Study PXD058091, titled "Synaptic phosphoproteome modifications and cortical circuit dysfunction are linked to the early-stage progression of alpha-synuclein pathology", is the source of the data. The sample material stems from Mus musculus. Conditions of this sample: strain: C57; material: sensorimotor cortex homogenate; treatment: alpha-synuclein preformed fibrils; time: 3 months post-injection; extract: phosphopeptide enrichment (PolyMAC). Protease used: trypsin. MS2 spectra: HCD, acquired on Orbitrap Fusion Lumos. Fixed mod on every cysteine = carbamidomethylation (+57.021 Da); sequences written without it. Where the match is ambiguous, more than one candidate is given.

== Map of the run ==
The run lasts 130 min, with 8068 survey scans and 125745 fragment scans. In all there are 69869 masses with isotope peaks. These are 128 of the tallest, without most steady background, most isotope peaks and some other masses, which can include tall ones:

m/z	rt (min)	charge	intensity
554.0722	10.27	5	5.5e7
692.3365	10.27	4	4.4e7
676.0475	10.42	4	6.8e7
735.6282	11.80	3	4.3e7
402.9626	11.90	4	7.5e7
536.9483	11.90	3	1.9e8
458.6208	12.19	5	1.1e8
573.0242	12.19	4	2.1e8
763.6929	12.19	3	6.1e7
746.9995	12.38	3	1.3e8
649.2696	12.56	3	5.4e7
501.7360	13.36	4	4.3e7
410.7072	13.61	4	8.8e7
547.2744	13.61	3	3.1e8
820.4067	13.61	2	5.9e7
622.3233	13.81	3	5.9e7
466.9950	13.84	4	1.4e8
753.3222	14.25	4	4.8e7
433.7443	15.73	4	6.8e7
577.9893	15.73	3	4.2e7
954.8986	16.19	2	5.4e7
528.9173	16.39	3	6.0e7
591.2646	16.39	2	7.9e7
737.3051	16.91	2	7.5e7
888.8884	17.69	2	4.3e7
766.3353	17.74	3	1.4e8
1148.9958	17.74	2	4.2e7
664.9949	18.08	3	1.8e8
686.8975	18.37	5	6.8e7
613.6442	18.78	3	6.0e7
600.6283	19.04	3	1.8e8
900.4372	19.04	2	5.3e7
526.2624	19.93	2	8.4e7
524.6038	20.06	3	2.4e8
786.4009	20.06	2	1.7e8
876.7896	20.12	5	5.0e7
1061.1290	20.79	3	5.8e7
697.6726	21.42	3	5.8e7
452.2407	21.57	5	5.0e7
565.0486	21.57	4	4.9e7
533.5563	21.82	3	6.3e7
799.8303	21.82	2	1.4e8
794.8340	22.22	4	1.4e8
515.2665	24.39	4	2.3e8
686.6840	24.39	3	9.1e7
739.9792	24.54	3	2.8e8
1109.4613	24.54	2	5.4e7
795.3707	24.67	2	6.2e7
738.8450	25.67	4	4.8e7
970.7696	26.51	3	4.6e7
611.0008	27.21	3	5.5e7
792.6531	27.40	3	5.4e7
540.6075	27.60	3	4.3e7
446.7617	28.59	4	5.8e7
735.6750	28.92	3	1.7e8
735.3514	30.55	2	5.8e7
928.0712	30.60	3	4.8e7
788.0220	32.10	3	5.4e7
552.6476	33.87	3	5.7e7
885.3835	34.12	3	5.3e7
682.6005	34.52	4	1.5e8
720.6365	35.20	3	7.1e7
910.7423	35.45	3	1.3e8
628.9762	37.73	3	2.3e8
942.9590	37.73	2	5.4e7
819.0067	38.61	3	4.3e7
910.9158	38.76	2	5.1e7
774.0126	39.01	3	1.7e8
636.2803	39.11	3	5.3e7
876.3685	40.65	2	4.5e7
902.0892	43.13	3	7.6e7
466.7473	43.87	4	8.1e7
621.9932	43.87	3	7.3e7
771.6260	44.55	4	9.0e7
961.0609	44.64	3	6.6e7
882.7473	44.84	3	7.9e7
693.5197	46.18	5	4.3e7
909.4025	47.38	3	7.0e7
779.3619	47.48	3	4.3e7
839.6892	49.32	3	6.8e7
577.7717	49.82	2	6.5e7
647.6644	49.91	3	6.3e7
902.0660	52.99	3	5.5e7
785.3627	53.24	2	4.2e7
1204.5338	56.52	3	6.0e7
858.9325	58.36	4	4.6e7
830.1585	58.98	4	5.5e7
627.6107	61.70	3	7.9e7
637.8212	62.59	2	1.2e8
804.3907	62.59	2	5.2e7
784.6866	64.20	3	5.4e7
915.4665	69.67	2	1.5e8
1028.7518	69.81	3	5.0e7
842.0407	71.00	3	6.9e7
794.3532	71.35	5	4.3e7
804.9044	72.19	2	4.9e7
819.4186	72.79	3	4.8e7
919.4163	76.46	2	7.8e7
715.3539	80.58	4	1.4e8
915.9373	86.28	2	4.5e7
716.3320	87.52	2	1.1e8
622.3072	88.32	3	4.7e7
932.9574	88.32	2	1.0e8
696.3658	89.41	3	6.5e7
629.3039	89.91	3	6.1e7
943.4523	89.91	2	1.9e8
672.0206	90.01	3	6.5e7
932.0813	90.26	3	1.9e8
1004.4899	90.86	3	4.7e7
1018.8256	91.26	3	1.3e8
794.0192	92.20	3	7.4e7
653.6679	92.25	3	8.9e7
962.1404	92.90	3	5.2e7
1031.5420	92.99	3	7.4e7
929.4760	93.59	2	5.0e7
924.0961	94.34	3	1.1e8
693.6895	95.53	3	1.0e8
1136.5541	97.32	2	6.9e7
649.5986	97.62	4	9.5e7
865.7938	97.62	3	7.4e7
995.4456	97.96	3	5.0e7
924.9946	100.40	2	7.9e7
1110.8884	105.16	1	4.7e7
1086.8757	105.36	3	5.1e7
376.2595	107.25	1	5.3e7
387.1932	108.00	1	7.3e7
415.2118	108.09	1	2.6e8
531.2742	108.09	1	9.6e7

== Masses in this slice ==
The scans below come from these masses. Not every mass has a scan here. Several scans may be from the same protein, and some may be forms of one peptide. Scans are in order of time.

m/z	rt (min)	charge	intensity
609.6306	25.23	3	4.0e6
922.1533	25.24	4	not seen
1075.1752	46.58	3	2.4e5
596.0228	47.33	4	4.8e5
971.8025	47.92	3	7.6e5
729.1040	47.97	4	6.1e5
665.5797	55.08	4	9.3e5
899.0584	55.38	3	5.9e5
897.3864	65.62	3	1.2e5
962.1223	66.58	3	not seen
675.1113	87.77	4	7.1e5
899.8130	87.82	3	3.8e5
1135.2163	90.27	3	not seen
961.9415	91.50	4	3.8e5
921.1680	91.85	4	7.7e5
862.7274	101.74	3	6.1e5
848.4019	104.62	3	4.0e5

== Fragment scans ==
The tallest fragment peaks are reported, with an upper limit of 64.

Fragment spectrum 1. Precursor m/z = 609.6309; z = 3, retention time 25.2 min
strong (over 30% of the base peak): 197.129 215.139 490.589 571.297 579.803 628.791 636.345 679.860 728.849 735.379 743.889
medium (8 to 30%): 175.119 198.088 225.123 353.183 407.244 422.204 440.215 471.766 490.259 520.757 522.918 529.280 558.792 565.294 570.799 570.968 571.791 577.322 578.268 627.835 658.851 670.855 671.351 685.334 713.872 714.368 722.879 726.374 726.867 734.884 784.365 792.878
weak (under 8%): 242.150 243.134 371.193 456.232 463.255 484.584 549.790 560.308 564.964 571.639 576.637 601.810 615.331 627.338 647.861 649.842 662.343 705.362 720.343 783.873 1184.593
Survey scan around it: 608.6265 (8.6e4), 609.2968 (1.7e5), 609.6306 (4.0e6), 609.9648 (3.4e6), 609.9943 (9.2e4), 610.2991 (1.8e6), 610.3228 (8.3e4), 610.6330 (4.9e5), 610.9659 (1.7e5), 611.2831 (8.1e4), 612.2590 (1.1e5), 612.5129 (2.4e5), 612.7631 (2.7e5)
Annotation: 175.119 is y(1) +R, 456.232 is y(7)²⁺, 520.757 is y(8)²⁺ +E, 578.268 is y(9)²⁺ +D, 628.791 is y(10)²⁺ +T, 685.334 is y(11)²⁺ +I, 728.849 is y(12)²⁺ +S, 792.878 is y(13)²⁺ +Q, 243.134 is b(2) +EI, 371.193 is b(3) +Q, 407.244 is y(7)-H3PO4²⁺, 471.766 is y(8)-H3PO4²⁺, 529.280 is y(9)-H3PO4²⁺, 579.803 is y(10)-H3PO4²⁺, 636.345 is y(11)-H3PO4²⁺, 679.860 is y(12)-H3PO4²⁺, 720.343 is y(12)-NH3²⁺, 743.889 is y(13)-H3PO4²⁺, 783.873 is y(13)-H2O²⁺, 784.365 is y(13)-NH3²⁺, 225.123 is b(2)-H2O, 353.183 is b(3)-H2O, 440.215 is b(4)-H2O, 215.139 is a(2), 242.150 is internal-IQ
Top hit: EIQSITDES[Phospho]RGSIRR, probability 0.50; or EIQSITDESRGS[Phospho]IRR, probability 0.45

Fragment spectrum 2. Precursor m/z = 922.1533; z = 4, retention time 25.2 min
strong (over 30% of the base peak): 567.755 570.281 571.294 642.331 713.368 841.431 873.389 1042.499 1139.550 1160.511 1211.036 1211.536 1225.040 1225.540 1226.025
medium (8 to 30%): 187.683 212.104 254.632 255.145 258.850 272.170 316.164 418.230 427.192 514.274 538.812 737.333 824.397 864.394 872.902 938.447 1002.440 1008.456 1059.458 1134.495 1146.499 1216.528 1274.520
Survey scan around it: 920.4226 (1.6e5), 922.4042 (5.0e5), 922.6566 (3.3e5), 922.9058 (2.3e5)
Annotation: 272.170 is y(2) +PR, 514.274 is y(5) +GGQ, 571.294 is y(6) +G, 642.331 is y(7) +A, 713.368 is y(8) +A, 841.431 is y(9) +Q, 1042.499 is y(12) +GGS, 1139.550 is y(13) +P, 570.281 is y(13)²⁺, 737.333 is b(6), 1008.456 is b(8) +RD, 255.145 is y(2)-NH3, 824.397 is y(9)-NH3, 316.164 is b(3)-H2O, 1134.495 is b(10)-H3PO4, 567.755 is b(10)-H3PO4²⁺, 1160.511 is b(22)-H3PO4²⁺, 1225.040 is b(23)-H3PO4²⁺, 212.104 is internal-PGG, 427.192 is internal-PGGSQ, 1225.540 is b(23)-H3PO4²⁺ 13C
Top hit: YGLHEHRDGS[Phospho]PTDRSWGSGGGQEPGGSQAAGGGQPR, probability 0.80; or anything else, probability 0.20

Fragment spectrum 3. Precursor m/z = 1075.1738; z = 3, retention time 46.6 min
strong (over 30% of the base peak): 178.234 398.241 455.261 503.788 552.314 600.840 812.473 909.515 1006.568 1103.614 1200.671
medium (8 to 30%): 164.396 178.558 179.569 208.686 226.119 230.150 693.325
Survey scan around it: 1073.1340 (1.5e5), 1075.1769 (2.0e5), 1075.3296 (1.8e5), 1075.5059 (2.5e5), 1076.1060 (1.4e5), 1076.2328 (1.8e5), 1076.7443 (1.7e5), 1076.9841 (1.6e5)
Annotation: 909.515 is y(8), 455.261 is y(8)²⁺, 1006.568 is y(9) +P, 503.788 is y(9)²⁺, 1103.614 is y(10) +P, 552.314 is y(10)²⁺, 1200.671 is y(11) +P, 600.840 is y(11)²⁺, 230.150 is b(2) +TK
Top hit: TKS[Phospho]KGSLEITESQS[Phospho]ADAEPPPPPKPDLSR as its M+1 isotope, probability 0.05; or TKS[Phospho]KGSLEITES[Phospho]QSADAEPPPPPKPDLSR as its M+1 isotope, probability 0.05; or TKSKGS[Phospho]LEITESQS[Phospho]ADAEPPPPPKPDLSR as its M+1 isotope, probability 0.05; or TKSKGS[Phospho]LEITES[Phospho]QSADAEPPPPPKPDLSR as its M+1 isotope, probability 0.05; or anything else, probability 0.80

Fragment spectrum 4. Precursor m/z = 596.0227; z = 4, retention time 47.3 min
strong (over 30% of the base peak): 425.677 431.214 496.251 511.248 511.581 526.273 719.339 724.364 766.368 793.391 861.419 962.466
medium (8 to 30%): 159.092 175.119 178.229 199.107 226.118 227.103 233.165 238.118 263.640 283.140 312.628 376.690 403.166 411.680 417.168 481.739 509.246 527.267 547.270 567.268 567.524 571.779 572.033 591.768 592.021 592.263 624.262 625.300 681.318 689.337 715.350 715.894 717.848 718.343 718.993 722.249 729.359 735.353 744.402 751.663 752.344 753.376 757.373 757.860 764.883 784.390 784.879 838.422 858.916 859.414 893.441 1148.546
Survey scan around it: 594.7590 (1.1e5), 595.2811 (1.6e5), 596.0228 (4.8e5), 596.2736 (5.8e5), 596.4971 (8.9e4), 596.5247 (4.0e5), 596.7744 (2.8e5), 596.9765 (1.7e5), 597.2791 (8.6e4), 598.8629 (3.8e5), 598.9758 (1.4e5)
Annotation: 175.119 is y(1) +R, 496.251 is y(4) +FSS, 724.364 is y(6) +EV, 861.419 is y(7) +H, 431.214 is y(7)²⁺, 962.466 is y(8) +T, 481.739 is y(8)²⁺, 1148.546 is y(9) +W, 625.300 is y(10)²⁺ +T, 689.337 is y(11)²⁺ +Q, 717.848 is y(12)²⁺ +G, 766.368 is y(13)²⁺ +P, 511.248 is y(13)³⁺, 751.663 is y(19)³⁺, 312.628 is b(5)²⁺, 425.677 is b(7)²⁺ +PE, 757.860 is y(13)-NH3²⁺, 283.140 is b(3)-H2O, 526.273 is b(5)-H3PO4, 263.640 is b(5)-H3PO4²⁺, 376.690 is b(7)-H3PO4²⁺, 417.168 is b(7)-NH3²⁺, 591.768 is prec-NH3⁴⁺, 199.107 is internal-PE-CO, 227.103 is internal-PE, 159.092 is immonium W, 511.581 is y(13)³⁺ 13C, 592.021 is prec-NH3⁴⁺ 13C
Top hit: KGDRS[Phospho]PEPGQTWTHEVFSSR, probability 0.99

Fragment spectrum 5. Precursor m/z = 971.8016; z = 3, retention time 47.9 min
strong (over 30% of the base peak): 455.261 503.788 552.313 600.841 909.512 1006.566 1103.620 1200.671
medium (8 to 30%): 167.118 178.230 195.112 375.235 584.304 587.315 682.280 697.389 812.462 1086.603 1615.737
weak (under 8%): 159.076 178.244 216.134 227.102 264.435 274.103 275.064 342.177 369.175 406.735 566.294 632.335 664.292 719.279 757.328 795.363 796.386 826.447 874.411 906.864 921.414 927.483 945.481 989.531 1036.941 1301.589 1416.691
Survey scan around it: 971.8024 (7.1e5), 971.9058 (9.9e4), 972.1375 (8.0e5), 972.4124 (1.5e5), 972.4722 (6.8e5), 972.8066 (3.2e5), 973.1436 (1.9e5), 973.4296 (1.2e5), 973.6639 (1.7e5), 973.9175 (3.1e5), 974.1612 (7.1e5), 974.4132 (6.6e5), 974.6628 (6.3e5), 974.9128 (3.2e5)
Annotation: 375.235 is y(3) +LSR, 587.315 is y(5) +PD, 812.462 is y(7) +PK, 406.735 is y(7)²⁺, 909.512 is y(8) +P, 455.261 is y(8)²⁺, 1006.566 is y(9) +P, 503.788 is y(9)²⁺, 1103.620 is y(10) +P, 552.313 is y(10)²⁺, 1200.671 is y(11) +P, 600.841 is y(11)²⁺, 216.134 is b(2) +SK, 682.280 is b(6), 795.363 is b(7) +I, 664.292 is b(12)²⁺, 757.328 is b(14)²⁺ +AD, 1086.603 is y(10)-NH3, 342.177 is b(4)-H3PO4, 584.304 is b(6)-H3PO4, 697.389 is b(7)-H3PO4, 927.483 is b(9)-H3PO4, 1615.737 is b(16)-H3PO4, 159.076 is internal-SA, 167.118 is internal-PP-CO, 195.112 is internal-PP, 227.102 is internal-EP, 274.103 is internal-SAD, 632.335 is internal-PPPKPD
Top hit: SKGS[Phospho]LEITESQSADAEPPPPPKPDLSR, probability 0.90; or S[Phospho]KGSLEITESQSADAEPPPPPKPDLSR, probability 0.10

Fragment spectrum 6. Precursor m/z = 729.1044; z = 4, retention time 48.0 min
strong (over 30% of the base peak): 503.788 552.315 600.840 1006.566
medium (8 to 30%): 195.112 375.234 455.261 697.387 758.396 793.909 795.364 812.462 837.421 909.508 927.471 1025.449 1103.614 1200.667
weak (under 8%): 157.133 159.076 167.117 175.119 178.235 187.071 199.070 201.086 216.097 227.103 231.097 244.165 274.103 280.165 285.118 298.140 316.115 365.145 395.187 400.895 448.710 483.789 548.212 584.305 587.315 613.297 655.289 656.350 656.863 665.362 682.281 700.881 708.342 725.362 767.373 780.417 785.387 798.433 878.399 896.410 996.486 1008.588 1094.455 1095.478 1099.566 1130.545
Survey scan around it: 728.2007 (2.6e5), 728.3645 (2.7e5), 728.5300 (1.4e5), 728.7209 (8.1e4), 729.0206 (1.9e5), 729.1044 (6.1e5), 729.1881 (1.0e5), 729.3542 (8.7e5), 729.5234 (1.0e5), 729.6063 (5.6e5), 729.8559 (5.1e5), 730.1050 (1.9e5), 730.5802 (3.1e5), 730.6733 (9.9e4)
Same neutral mass as scan 5, in a different charge state and at about the same time. Shared peaks include scan 5's y(8), y(8)²⁺, y(9), y(9)²⁺, y(10), y(10)²⁺, y(11) and y(11)²⁺.
Annotation: 175.119 is y(1) +R, 375.234 is y(3) +LS, 587.315 is y(5) +PD, 812.462 is y(7) +PK, 909.508 is y(8) +P, 455.261 is y(8)²⁺, 1006.566 is y(9) +P, 503.788 is y(9)²⁺, 1103.614 is y(10) +P, 552.315 is y(10)²⁺, 1200.667 is y(11) +P, 600.840 is y(11)²⁺, 400.895 is y(11)³⁺, 665.362 is y(12)²⁺ +E, 700.881 is y(13)²⁺ +A, 758.396 is y(14)²⁺ +D, 793.909 is y(15)²⁺ +A, 837.421 is y(16)²⁺ +S, 682.281 is b(6), 795.364 is b(7) +I, 896.410 is b(8) +T, 448.710 is b(8)²⁺, 1025.449 is b(9) +E, 656.350 is y(12)-H2O²⁺, 584.305 is b(6)-H3PO4, 697.387 is b(7)-H3PO4, 798.433 is b(8)-H3PO4, 878.399 is b(8)-H2O, 927.471 is b(9)-H3PO4, 655.289 is b(12)-H2O²⁺, 708.342 is b(14)-H3PO4²⁺, 767.373 is a(7), 159.076 is internal-SA, 167.117 is internal-PP-CO, 187.071 is internal-AD, 195.112 is internal-PP, 201.086 is internal-AE, 216.097 is internal-SQ, 227.103 is internal-EP, 231.097 is internal-TE, 274.103 is internal-SAD, 298.140 is internal-AEP, 316.115 is internal-DAE
Top hit: SKGS[Phospho]LEITESQSADAEPPPPPKPDLSR, probability 0.60; or S[Phospho]KGSLEITESQSADAEPPPPPKPDLSR, probability 0.40

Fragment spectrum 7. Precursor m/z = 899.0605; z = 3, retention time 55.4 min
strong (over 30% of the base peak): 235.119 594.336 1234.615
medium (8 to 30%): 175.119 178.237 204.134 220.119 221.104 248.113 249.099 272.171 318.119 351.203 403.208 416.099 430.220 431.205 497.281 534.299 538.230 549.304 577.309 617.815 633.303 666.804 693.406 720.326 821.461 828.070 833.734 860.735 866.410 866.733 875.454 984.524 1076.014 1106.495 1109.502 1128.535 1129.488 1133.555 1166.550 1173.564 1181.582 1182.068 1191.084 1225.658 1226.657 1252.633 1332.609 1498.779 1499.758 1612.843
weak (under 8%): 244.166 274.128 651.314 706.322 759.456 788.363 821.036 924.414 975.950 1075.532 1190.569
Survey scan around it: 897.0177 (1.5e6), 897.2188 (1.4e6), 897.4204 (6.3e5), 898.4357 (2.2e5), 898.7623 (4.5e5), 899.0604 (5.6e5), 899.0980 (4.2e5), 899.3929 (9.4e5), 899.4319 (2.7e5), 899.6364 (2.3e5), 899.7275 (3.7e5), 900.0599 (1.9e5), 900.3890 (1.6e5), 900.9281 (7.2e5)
Annotation: 204.134 is y(2) +GK, 351.203 is y(3) +F, 549.304 is y(5) +PT, 1106.495 is y(9), 1332.609 is y(11) +PE, 666.804 is y(11)²⁺, 235.119 is b(2) +HP, 1234.615 is y(11)-H3PO4, 617.815 is y(11)-H3PO4²⁺, 633.303 is b(11)-H3PO4²⁺, 866.410 is prec-H3PO4³⁺
Top hit: HPSYRSEPS[Phospho]LEPESFRS[Phospho]PTFGK, probability 0.35; or HPSYRS[Phospho]EPSLEPESFRS[Phospho]PTFGK, probability 0.25; or HPS[Phospho]YRSEPSLEPESFRS[Phospho]PTFGK, probability 0.15; or HPSYRSEPS[Phospho]LEPES[Phospho]FRSPTFGK, probability 0.05; or anything else, probability 0.20

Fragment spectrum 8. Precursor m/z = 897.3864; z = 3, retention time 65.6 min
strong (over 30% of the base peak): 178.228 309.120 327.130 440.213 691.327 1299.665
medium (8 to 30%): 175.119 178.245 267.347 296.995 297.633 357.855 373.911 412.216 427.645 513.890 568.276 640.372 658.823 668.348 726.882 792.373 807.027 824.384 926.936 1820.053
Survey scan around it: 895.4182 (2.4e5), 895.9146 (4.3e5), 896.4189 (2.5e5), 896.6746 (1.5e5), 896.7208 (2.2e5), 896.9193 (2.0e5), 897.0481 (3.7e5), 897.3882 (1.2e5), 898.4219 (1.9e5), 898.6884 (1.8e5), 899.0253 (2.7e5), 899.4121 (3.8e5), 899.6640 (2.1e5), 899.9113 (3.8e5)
Annotation: nothing assigned
Top hit: unassigned

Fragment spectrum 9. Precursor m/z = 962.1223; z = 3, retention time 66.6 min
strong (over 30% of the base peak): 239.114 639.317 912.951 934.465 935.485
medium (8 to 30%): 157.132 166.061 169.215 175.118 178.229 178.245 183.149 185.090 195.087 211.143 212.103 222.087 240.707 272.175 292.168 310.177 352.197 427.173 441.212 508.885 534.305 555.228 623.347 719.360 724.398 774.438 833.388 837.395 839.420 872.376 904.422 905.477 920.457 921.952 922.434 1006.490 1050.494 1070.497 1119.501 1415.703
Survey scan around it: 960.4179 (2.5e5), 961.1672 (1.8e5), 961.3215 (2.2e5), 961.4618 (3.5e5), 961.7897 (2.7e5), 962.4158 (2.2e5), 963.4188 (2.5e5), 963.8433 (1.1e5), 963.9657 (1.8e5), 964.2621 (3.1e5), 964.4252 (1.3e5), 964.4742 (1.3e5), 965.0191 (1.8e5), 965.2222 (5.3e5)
Annotation: 310.177 is y(2) +YK, 441.212 is y(3) +M, 639.317 is y(5) +PT, 934.465 is y(8) +PPT, 239.114 is b(2) +TH, 352.197 is b(3) +L, 623.347 is b(6) +SLA, 724.398 is b(7) +T, 534.305 is b(5)-H2O
Top hit: THLSLATNEDSSLLGKDS[Phospho]PPTPTMYK as its M+1 isotope, probability 0.80; or anything else, probability 0.20

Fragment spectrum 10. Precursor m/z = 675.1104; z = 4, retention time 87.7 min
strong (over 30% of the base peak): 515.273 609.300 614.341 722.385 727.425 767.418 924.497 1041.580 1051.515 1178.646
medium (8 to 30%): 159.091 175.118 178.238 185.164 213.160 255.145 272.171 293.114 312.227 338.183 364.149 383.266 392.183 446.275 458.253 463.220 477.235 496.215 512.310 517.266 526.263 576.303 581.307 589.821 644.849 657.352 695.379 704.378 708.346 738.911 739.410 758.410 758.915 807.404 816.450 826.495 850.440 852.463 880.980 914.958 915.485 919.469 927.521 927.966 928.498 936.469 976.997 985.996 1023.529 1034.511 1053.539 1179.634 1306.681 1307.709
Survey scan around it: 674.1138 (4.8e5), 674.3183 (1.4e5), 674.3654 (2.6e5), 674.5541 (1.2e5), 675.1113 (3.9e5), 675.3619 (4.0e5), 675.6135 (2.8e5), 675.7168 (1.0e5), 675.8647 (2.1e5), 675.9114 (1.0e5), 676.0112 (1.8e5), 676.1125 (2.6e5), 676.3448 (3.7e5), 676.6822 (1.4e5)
Annotation: 175.118 is y(1) +R, 272.171 is y(2) +P, 458.253 is y(3) +W, 515.273 is y(4) +G, 614.341 is y(5) +V, 727.425 is y(6) +L, 826.495 is y(7) +V, 1041.580 is y(9) +NT, 1178.646 is y(10) +H, 589.821 is y(10)²⁺, 738.911 is y(13)²⁺ +GLQ, 767.418 is y(14)²⁺ +G, 852.463 is y(16)²⁺ +GL, 880.980 is y(17)²⁺ +G, 924.497 is y(18)²⁺ +S, 496.215 is b(5), 609.300 is b(6) +L, 722.385 is b(7) +I, 850.440 is b(8) +Q, 1051.515 is b(11) +SGG, 526.263 is b(11)²⁺, 936.469 is b(19)²⁺, 985.996 is b(20)²⁺ +V, 255.145 is y(2)-NH3, 581.307 is y(10)-NH3²⁺, 644.849 is y(11)-H2O²⁺, 758.410 is y(14)-H2O²⁺, 758.915 is y(14)-NH3²⁺, 915.485 is y(18)-H2O²⁺, 704.378 is b(7)-H2O, 919.469 is b(9)-H2O, 927.966 is b(19)-NH3²⁺, 976.997 is b(20)-H2O²⁺, 185.164 is internal-VL-CO, 213.160 is internal-VL, 312.227 is internal-VLV, 338.183 is internal-SHL, 159.091 is immonium W, 739.410 is y(13)²⁺ 13C
Top hit: DGVSHLIQSGGLGGLQHNTVLVGWPR, probability 0.99

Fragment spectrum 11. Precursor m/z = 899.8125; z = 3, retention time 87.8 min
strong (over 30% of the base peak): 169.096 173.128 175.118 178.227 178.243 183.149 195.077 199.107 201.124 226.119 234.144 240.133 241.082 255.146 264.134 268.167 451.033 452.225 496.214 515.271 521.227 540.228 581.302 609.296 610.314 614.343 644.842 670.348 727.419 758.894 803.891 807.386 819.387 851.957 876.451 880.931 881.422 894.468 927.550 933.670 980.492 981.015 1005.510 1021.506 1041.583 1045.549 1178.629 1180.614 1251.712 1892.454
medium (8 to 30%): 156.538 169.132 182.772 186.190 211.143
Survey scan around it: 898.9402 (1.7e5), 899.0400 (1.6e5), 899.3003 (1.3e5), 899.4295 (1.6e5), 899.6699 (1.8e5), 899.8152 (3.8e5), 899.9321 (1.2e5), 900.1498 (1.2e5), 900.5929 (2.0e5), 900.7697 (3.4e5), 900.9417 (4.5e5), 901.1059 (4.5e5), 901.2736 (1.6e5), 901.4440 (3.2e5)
Same neutral mass as scan 10, at another charge and at about the same time. The peaks in common include scan 10's b(5), b(6), y(1), y(4), y(5), y(6), y(9) and y(10).
Annotation: 175.118 is y(1) +R, 515.271 is y(4) +GWP, 614.343 is y(5) +V, 727.419 is y(6) +L, 927.550 is y(8) +TV, 1041.583 is y(9) +N, 1178.629 is y(10) +H, 496.214 is b(5), 609.296 is b(6) +L, 255.146 is y(2)-NH3, 581.302 is y(10)-NH3²⁺, 644.842 is y(11)-H2O²⁺, 758.894 is y(14)-NH3²⁺, 452.225 is internal-HNTV
Top hit: DGVSHLIQSGGLGGLQHNTVLVGWPR, probability 0.90

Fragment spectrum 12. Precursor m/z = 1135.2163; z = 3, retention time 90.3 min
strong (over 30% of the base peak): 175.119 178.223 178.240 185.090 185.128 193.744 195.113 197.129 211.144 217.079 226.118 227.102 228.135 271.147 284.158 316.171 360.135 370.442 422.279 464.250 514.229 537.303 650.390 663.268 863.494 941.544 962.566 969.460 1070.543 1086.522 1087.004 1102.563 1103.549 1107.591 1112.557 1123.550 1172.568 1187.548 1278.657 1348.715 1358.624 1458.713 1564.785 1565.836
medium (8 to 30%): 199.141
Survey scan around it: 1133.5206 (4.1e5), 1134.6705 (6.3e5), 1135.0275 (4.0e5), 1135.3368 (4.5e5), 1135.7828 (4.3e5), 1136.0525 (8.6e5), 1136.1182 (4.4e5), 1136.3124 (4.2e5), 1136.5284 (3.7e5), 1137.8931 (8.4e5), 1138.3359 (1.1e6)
Annotation: 422.279 is y(3) +FKK, 537.303 is y(4) +D, 650.390 is y(5) +L, 863.494 is y(7) +NV, 962.566 is y(8) +V, 185.128 is b(2) +LA, 316.171 is b(3) +M
Top hit: LAMLSQCQALSQACNYSEGETVVNVLDFKK, probability 0.60; or anything else, probability 0.40

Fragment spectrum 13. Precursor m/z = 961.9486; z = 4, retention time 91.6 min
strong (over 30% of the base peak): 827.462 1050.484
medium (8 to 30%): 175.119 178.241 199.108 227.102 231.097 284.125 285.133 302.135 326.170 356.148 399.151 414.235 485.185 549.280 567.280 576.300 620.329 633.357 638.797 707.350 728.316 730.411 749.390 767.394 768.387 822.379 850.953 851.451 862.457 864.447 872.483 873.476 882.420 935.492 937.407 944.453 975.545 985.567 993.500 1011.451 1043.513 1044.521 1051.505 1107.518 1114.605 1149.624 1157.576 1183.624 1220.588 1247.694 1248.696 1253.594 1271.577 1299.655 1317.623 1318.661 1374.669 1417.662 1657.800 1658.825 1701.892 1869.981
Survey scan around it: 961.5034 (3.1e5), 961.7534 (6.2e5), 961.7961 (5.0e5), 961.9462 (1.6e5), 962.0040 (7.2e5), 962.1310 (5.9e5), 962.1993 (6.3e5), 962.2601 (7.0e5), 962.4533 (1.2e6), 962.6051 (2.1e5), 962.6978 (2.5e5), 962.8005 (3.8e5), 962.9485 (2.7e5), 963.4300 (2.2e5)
Annotation: 175.119 is y(1) +R, 549.280 is y(4) +TIC, 620.329 is y(5) +A, 707.350 is y(6) +S, 822.379 is y(7) +D, 937.407 is y(8) +D, 1050.484 is y(9) +L, 1220.588 is y(11) +GI, 1317.623 is y(12) +P, 1374.669 is y(13) +G, 1657.800 is y(16) +PVS, 1299.655 is y(12)-H2O
Top hit: LAS[Phospho]PS[Phospho]GSTSSGLEVVAPEVTSAPVSGPGILDDSATICR, probability 0.10; or LAS[Phospho]PSGS[Phospho]TSSGLEVVAPEVTSAPVSGPGILDDSATICR, probability 0.10; or LAS[Phospho]PSGSTS[Phospho]SGLEVVAPEVTSAPVSGPGILDDSATICR, probability 0.10; or LAS[Phospho]PSGSTSS[Phospho]GLEVVAPEVTSAPVSGPGILDDSATICR, probability 0.10; or anything else, probability 0.60
Probable second peptide in the scan: KGSITSVQAIYVPADDLTDPAPATTFAHLDATTVLSR, charge 4, m/z 961.50; its peaks: 862.457 is y(8), 872.483 is b(9), 975.545 is y(9), 985.567 is b(10), 1247.694 is b(12)

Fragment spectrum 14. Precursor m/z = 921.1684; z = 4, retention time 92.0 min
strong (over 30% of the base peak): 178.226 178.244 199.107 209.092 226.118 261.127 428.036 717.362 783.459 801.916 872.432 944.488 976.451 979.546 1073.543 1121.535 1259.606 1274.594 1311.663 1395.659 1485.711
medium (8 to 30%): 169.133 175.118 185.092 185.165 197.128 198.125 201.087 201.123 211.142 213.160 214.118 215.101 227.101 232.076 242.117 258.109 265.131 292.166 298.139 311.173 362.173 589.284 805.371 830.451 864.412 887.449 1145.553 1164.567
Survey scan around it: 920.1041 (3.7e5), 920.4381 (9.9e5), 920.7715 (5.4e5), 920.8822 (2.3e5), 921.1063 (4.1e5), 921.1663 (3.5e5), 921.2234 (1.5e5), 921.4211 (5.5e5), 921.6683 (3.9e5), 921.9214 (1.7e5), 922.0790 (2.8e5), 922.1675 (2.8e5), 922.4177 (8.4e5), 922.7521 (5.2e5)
Annotation: 175.118 is y(1) +R, 717.362 is y(6), 830.451 is y(7) +L, 944.488 is y(8) +N, 1073.543 is y(9) +E, 1259.606 is y(10) +W, 1485.711 is y(12) +PE, 864.412 is y(14)-NH3²⁺, 226.118 is b(2)-NH3
Top hit: NKGPS[Phospho]PVSSEGIKDFFS[Phospho]MKPEWENLNQSNVR, probability 0.25; or NKGPS[Phospho]PVS[Phospho]SEGIKDFFSMKPEWENLNQSNVR, probability 0.15; or NKGPS[Phospho]PVSS[Phospho]EGIKDFFSMKPEWENLNQSNVR, probability 0.15; or anything else, probability 0.45

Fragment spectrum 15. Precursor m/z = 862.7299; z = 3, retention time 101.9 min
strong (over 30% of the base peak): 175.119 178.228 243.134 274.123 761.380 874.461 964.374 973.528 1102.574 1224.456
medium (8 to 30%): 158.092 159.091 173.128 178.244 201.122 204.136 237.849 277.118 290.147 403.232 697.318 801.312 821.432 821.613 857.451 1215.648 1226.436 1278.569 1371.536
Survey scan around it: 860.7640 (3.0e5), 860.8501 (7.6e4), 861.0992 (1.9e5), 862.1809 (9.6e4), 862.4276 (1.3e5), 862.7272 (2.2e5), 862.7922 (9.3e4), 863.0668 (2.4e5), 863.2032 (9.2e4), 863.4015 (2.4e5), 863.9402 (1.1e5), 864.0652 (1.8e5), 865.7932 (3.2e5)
Annotation: 175.119 is y(1) +R, 290.147 is y(2) +D, 403.232 is y(3) +L, 761.380 is y(6) +TEQ, 874.461 is y(7) +L, 973.528 is y(8) +V, 1102.574 is y(9) +E, 1215.648 is y(10) +L, 801.312 is b(7), 964.374 is b(8) +Y, 1224.456 is b(10) +ME, 1371.536 is b(11) +F, 158.092 is y(1)-NH3, 243.134 is internal-LE, 277.118 is internal-EF
Top hit: NRN[Deamidated]GDENYMEFLEVLTEQLDR, probability 0.70; or NRNGDEN[Deamidated]YMEFLEVLTEQLDR, probability 0.15; or N[Deamidated]RNGDENYMEFLEVLTEQLDR, probability 0.10

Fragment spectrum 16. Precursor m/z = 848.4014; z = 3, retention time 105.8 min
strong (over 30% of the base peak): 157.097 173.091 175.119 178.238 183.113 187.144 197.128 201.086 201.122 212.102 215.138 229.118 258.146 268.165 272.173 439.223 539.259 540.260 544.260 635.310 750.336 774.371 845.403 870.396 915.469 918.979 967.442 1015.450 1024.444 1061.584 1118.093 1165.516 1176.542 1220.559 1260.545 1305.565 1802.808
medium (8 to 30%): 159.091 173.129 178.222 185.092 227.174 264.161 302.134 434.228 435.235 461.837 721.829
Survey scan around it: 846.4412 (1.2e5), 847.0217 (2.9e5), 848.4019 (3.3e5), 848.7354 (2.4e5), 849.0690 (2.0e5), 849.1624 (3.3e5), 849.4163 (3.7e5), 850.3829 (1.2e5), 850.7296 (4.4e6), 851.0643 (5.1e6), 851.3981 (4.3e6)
Annotation: 439.223 is y(3) +YEK, 540.260 is y(4) +T, 774.371 is y(6) +AY, 1176.542 is y(10), 1305.565 is y(11) +E, 721.829 is y(12)²⁺ +H, 1015.450 is y(17)²⁺, 215.138 is b(2) +IT, 258.146 is y(2)-H2O, 197.128 is b(2)-H2O, 268.165 is b(3)-H2O, 187.144 is a(2), 302.134 is internal-TAE
Top hit: ITAEVEVVEMHESDISAYTYEK, probability 0.90

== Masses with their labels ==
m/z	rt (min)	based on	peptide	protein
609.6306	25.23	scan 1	EIQSITDES[Phospho]RGSIRR (site uncertain)	Slc12a5
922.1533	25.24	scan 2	YGLHEHRDGS[Phospho]PTDRSWGSGGGQEPGGSQAAGGGQPR (uncertain)	Rell2, if the peptide is right
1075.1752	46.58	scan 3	TKS[Phospho]KGSLEITESQS[Phospho]ADAEPPPPPKPDLSR as its M+1 isotope (only a guess)	Zdhhc5, if the peptide is right
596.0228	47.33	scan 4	KGDRS[Phospho]PEPGQTWTHEVFSSR	Ahnak
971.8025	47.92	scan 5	SKGS[Phospho]LEITESQSADAEPPPPPKPDLSR (site uncertain)	Zdhhc5
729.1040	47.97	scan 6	SKGS[Phospho]LEITESQSADAEPPPPPKPDLSR (site uncertain)	Zdhhc5
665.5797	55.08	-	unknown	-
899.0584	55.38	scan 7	HPSYRSEPS[Phospho]LEPESFRS[Phospho]PTFGK (only a guess)	Zdhhc5, if the peptide is right
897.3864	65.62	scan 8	unknown	-
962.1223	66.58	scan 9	THLSLATNEDSSLLGKDS[Phospho]PPTPTMYK as its M+1 isotope (uncertain)	Zdhhc5, if the peptide is right
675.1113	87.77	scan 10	DGVSHLIQSGGLGGLQHNTVLVGWPR	Slc12a5
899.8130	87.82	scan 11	DGVSHLIQSGGLGGLQHNTVLVGWPR	Slc12a5
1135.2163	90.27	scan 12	LAMLSQCQALSQACNYSEGETVVNVLDFKK (uncertain)	Dip2b, if the peptide is right
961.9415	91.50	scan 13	LAS[Phospho]PS[Phospho]GSTSSGLEVVAPEVTSAPVSGPGILDDSATICR (only a guess)	Trim28, if the peptide is right
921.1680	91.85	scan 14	NKGPS[Phospho]PVSSEGIKDFFS[Phospho]MKPEWENLNQSNVR (only a guess)	Slc12a5, if the peptide is right
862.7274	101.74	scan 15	NRN[Deamidated]GDENYMEFLEVLTEQLDR (site uncertain)	Slc12a5
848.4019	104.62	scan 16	ITAEVEVVEMHESDISAYTYEK	Slc12a5

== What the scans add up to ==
- Scans 1, 10, 11, 15 and 16: 4 peptides of Solute carrier family 12 member 5 (Slc12a5, Q91V14). These scans cover residues 775-800, 907-928, 952-966 and 1102-1122 of its 1138 residues. Scan 14 may belong here too.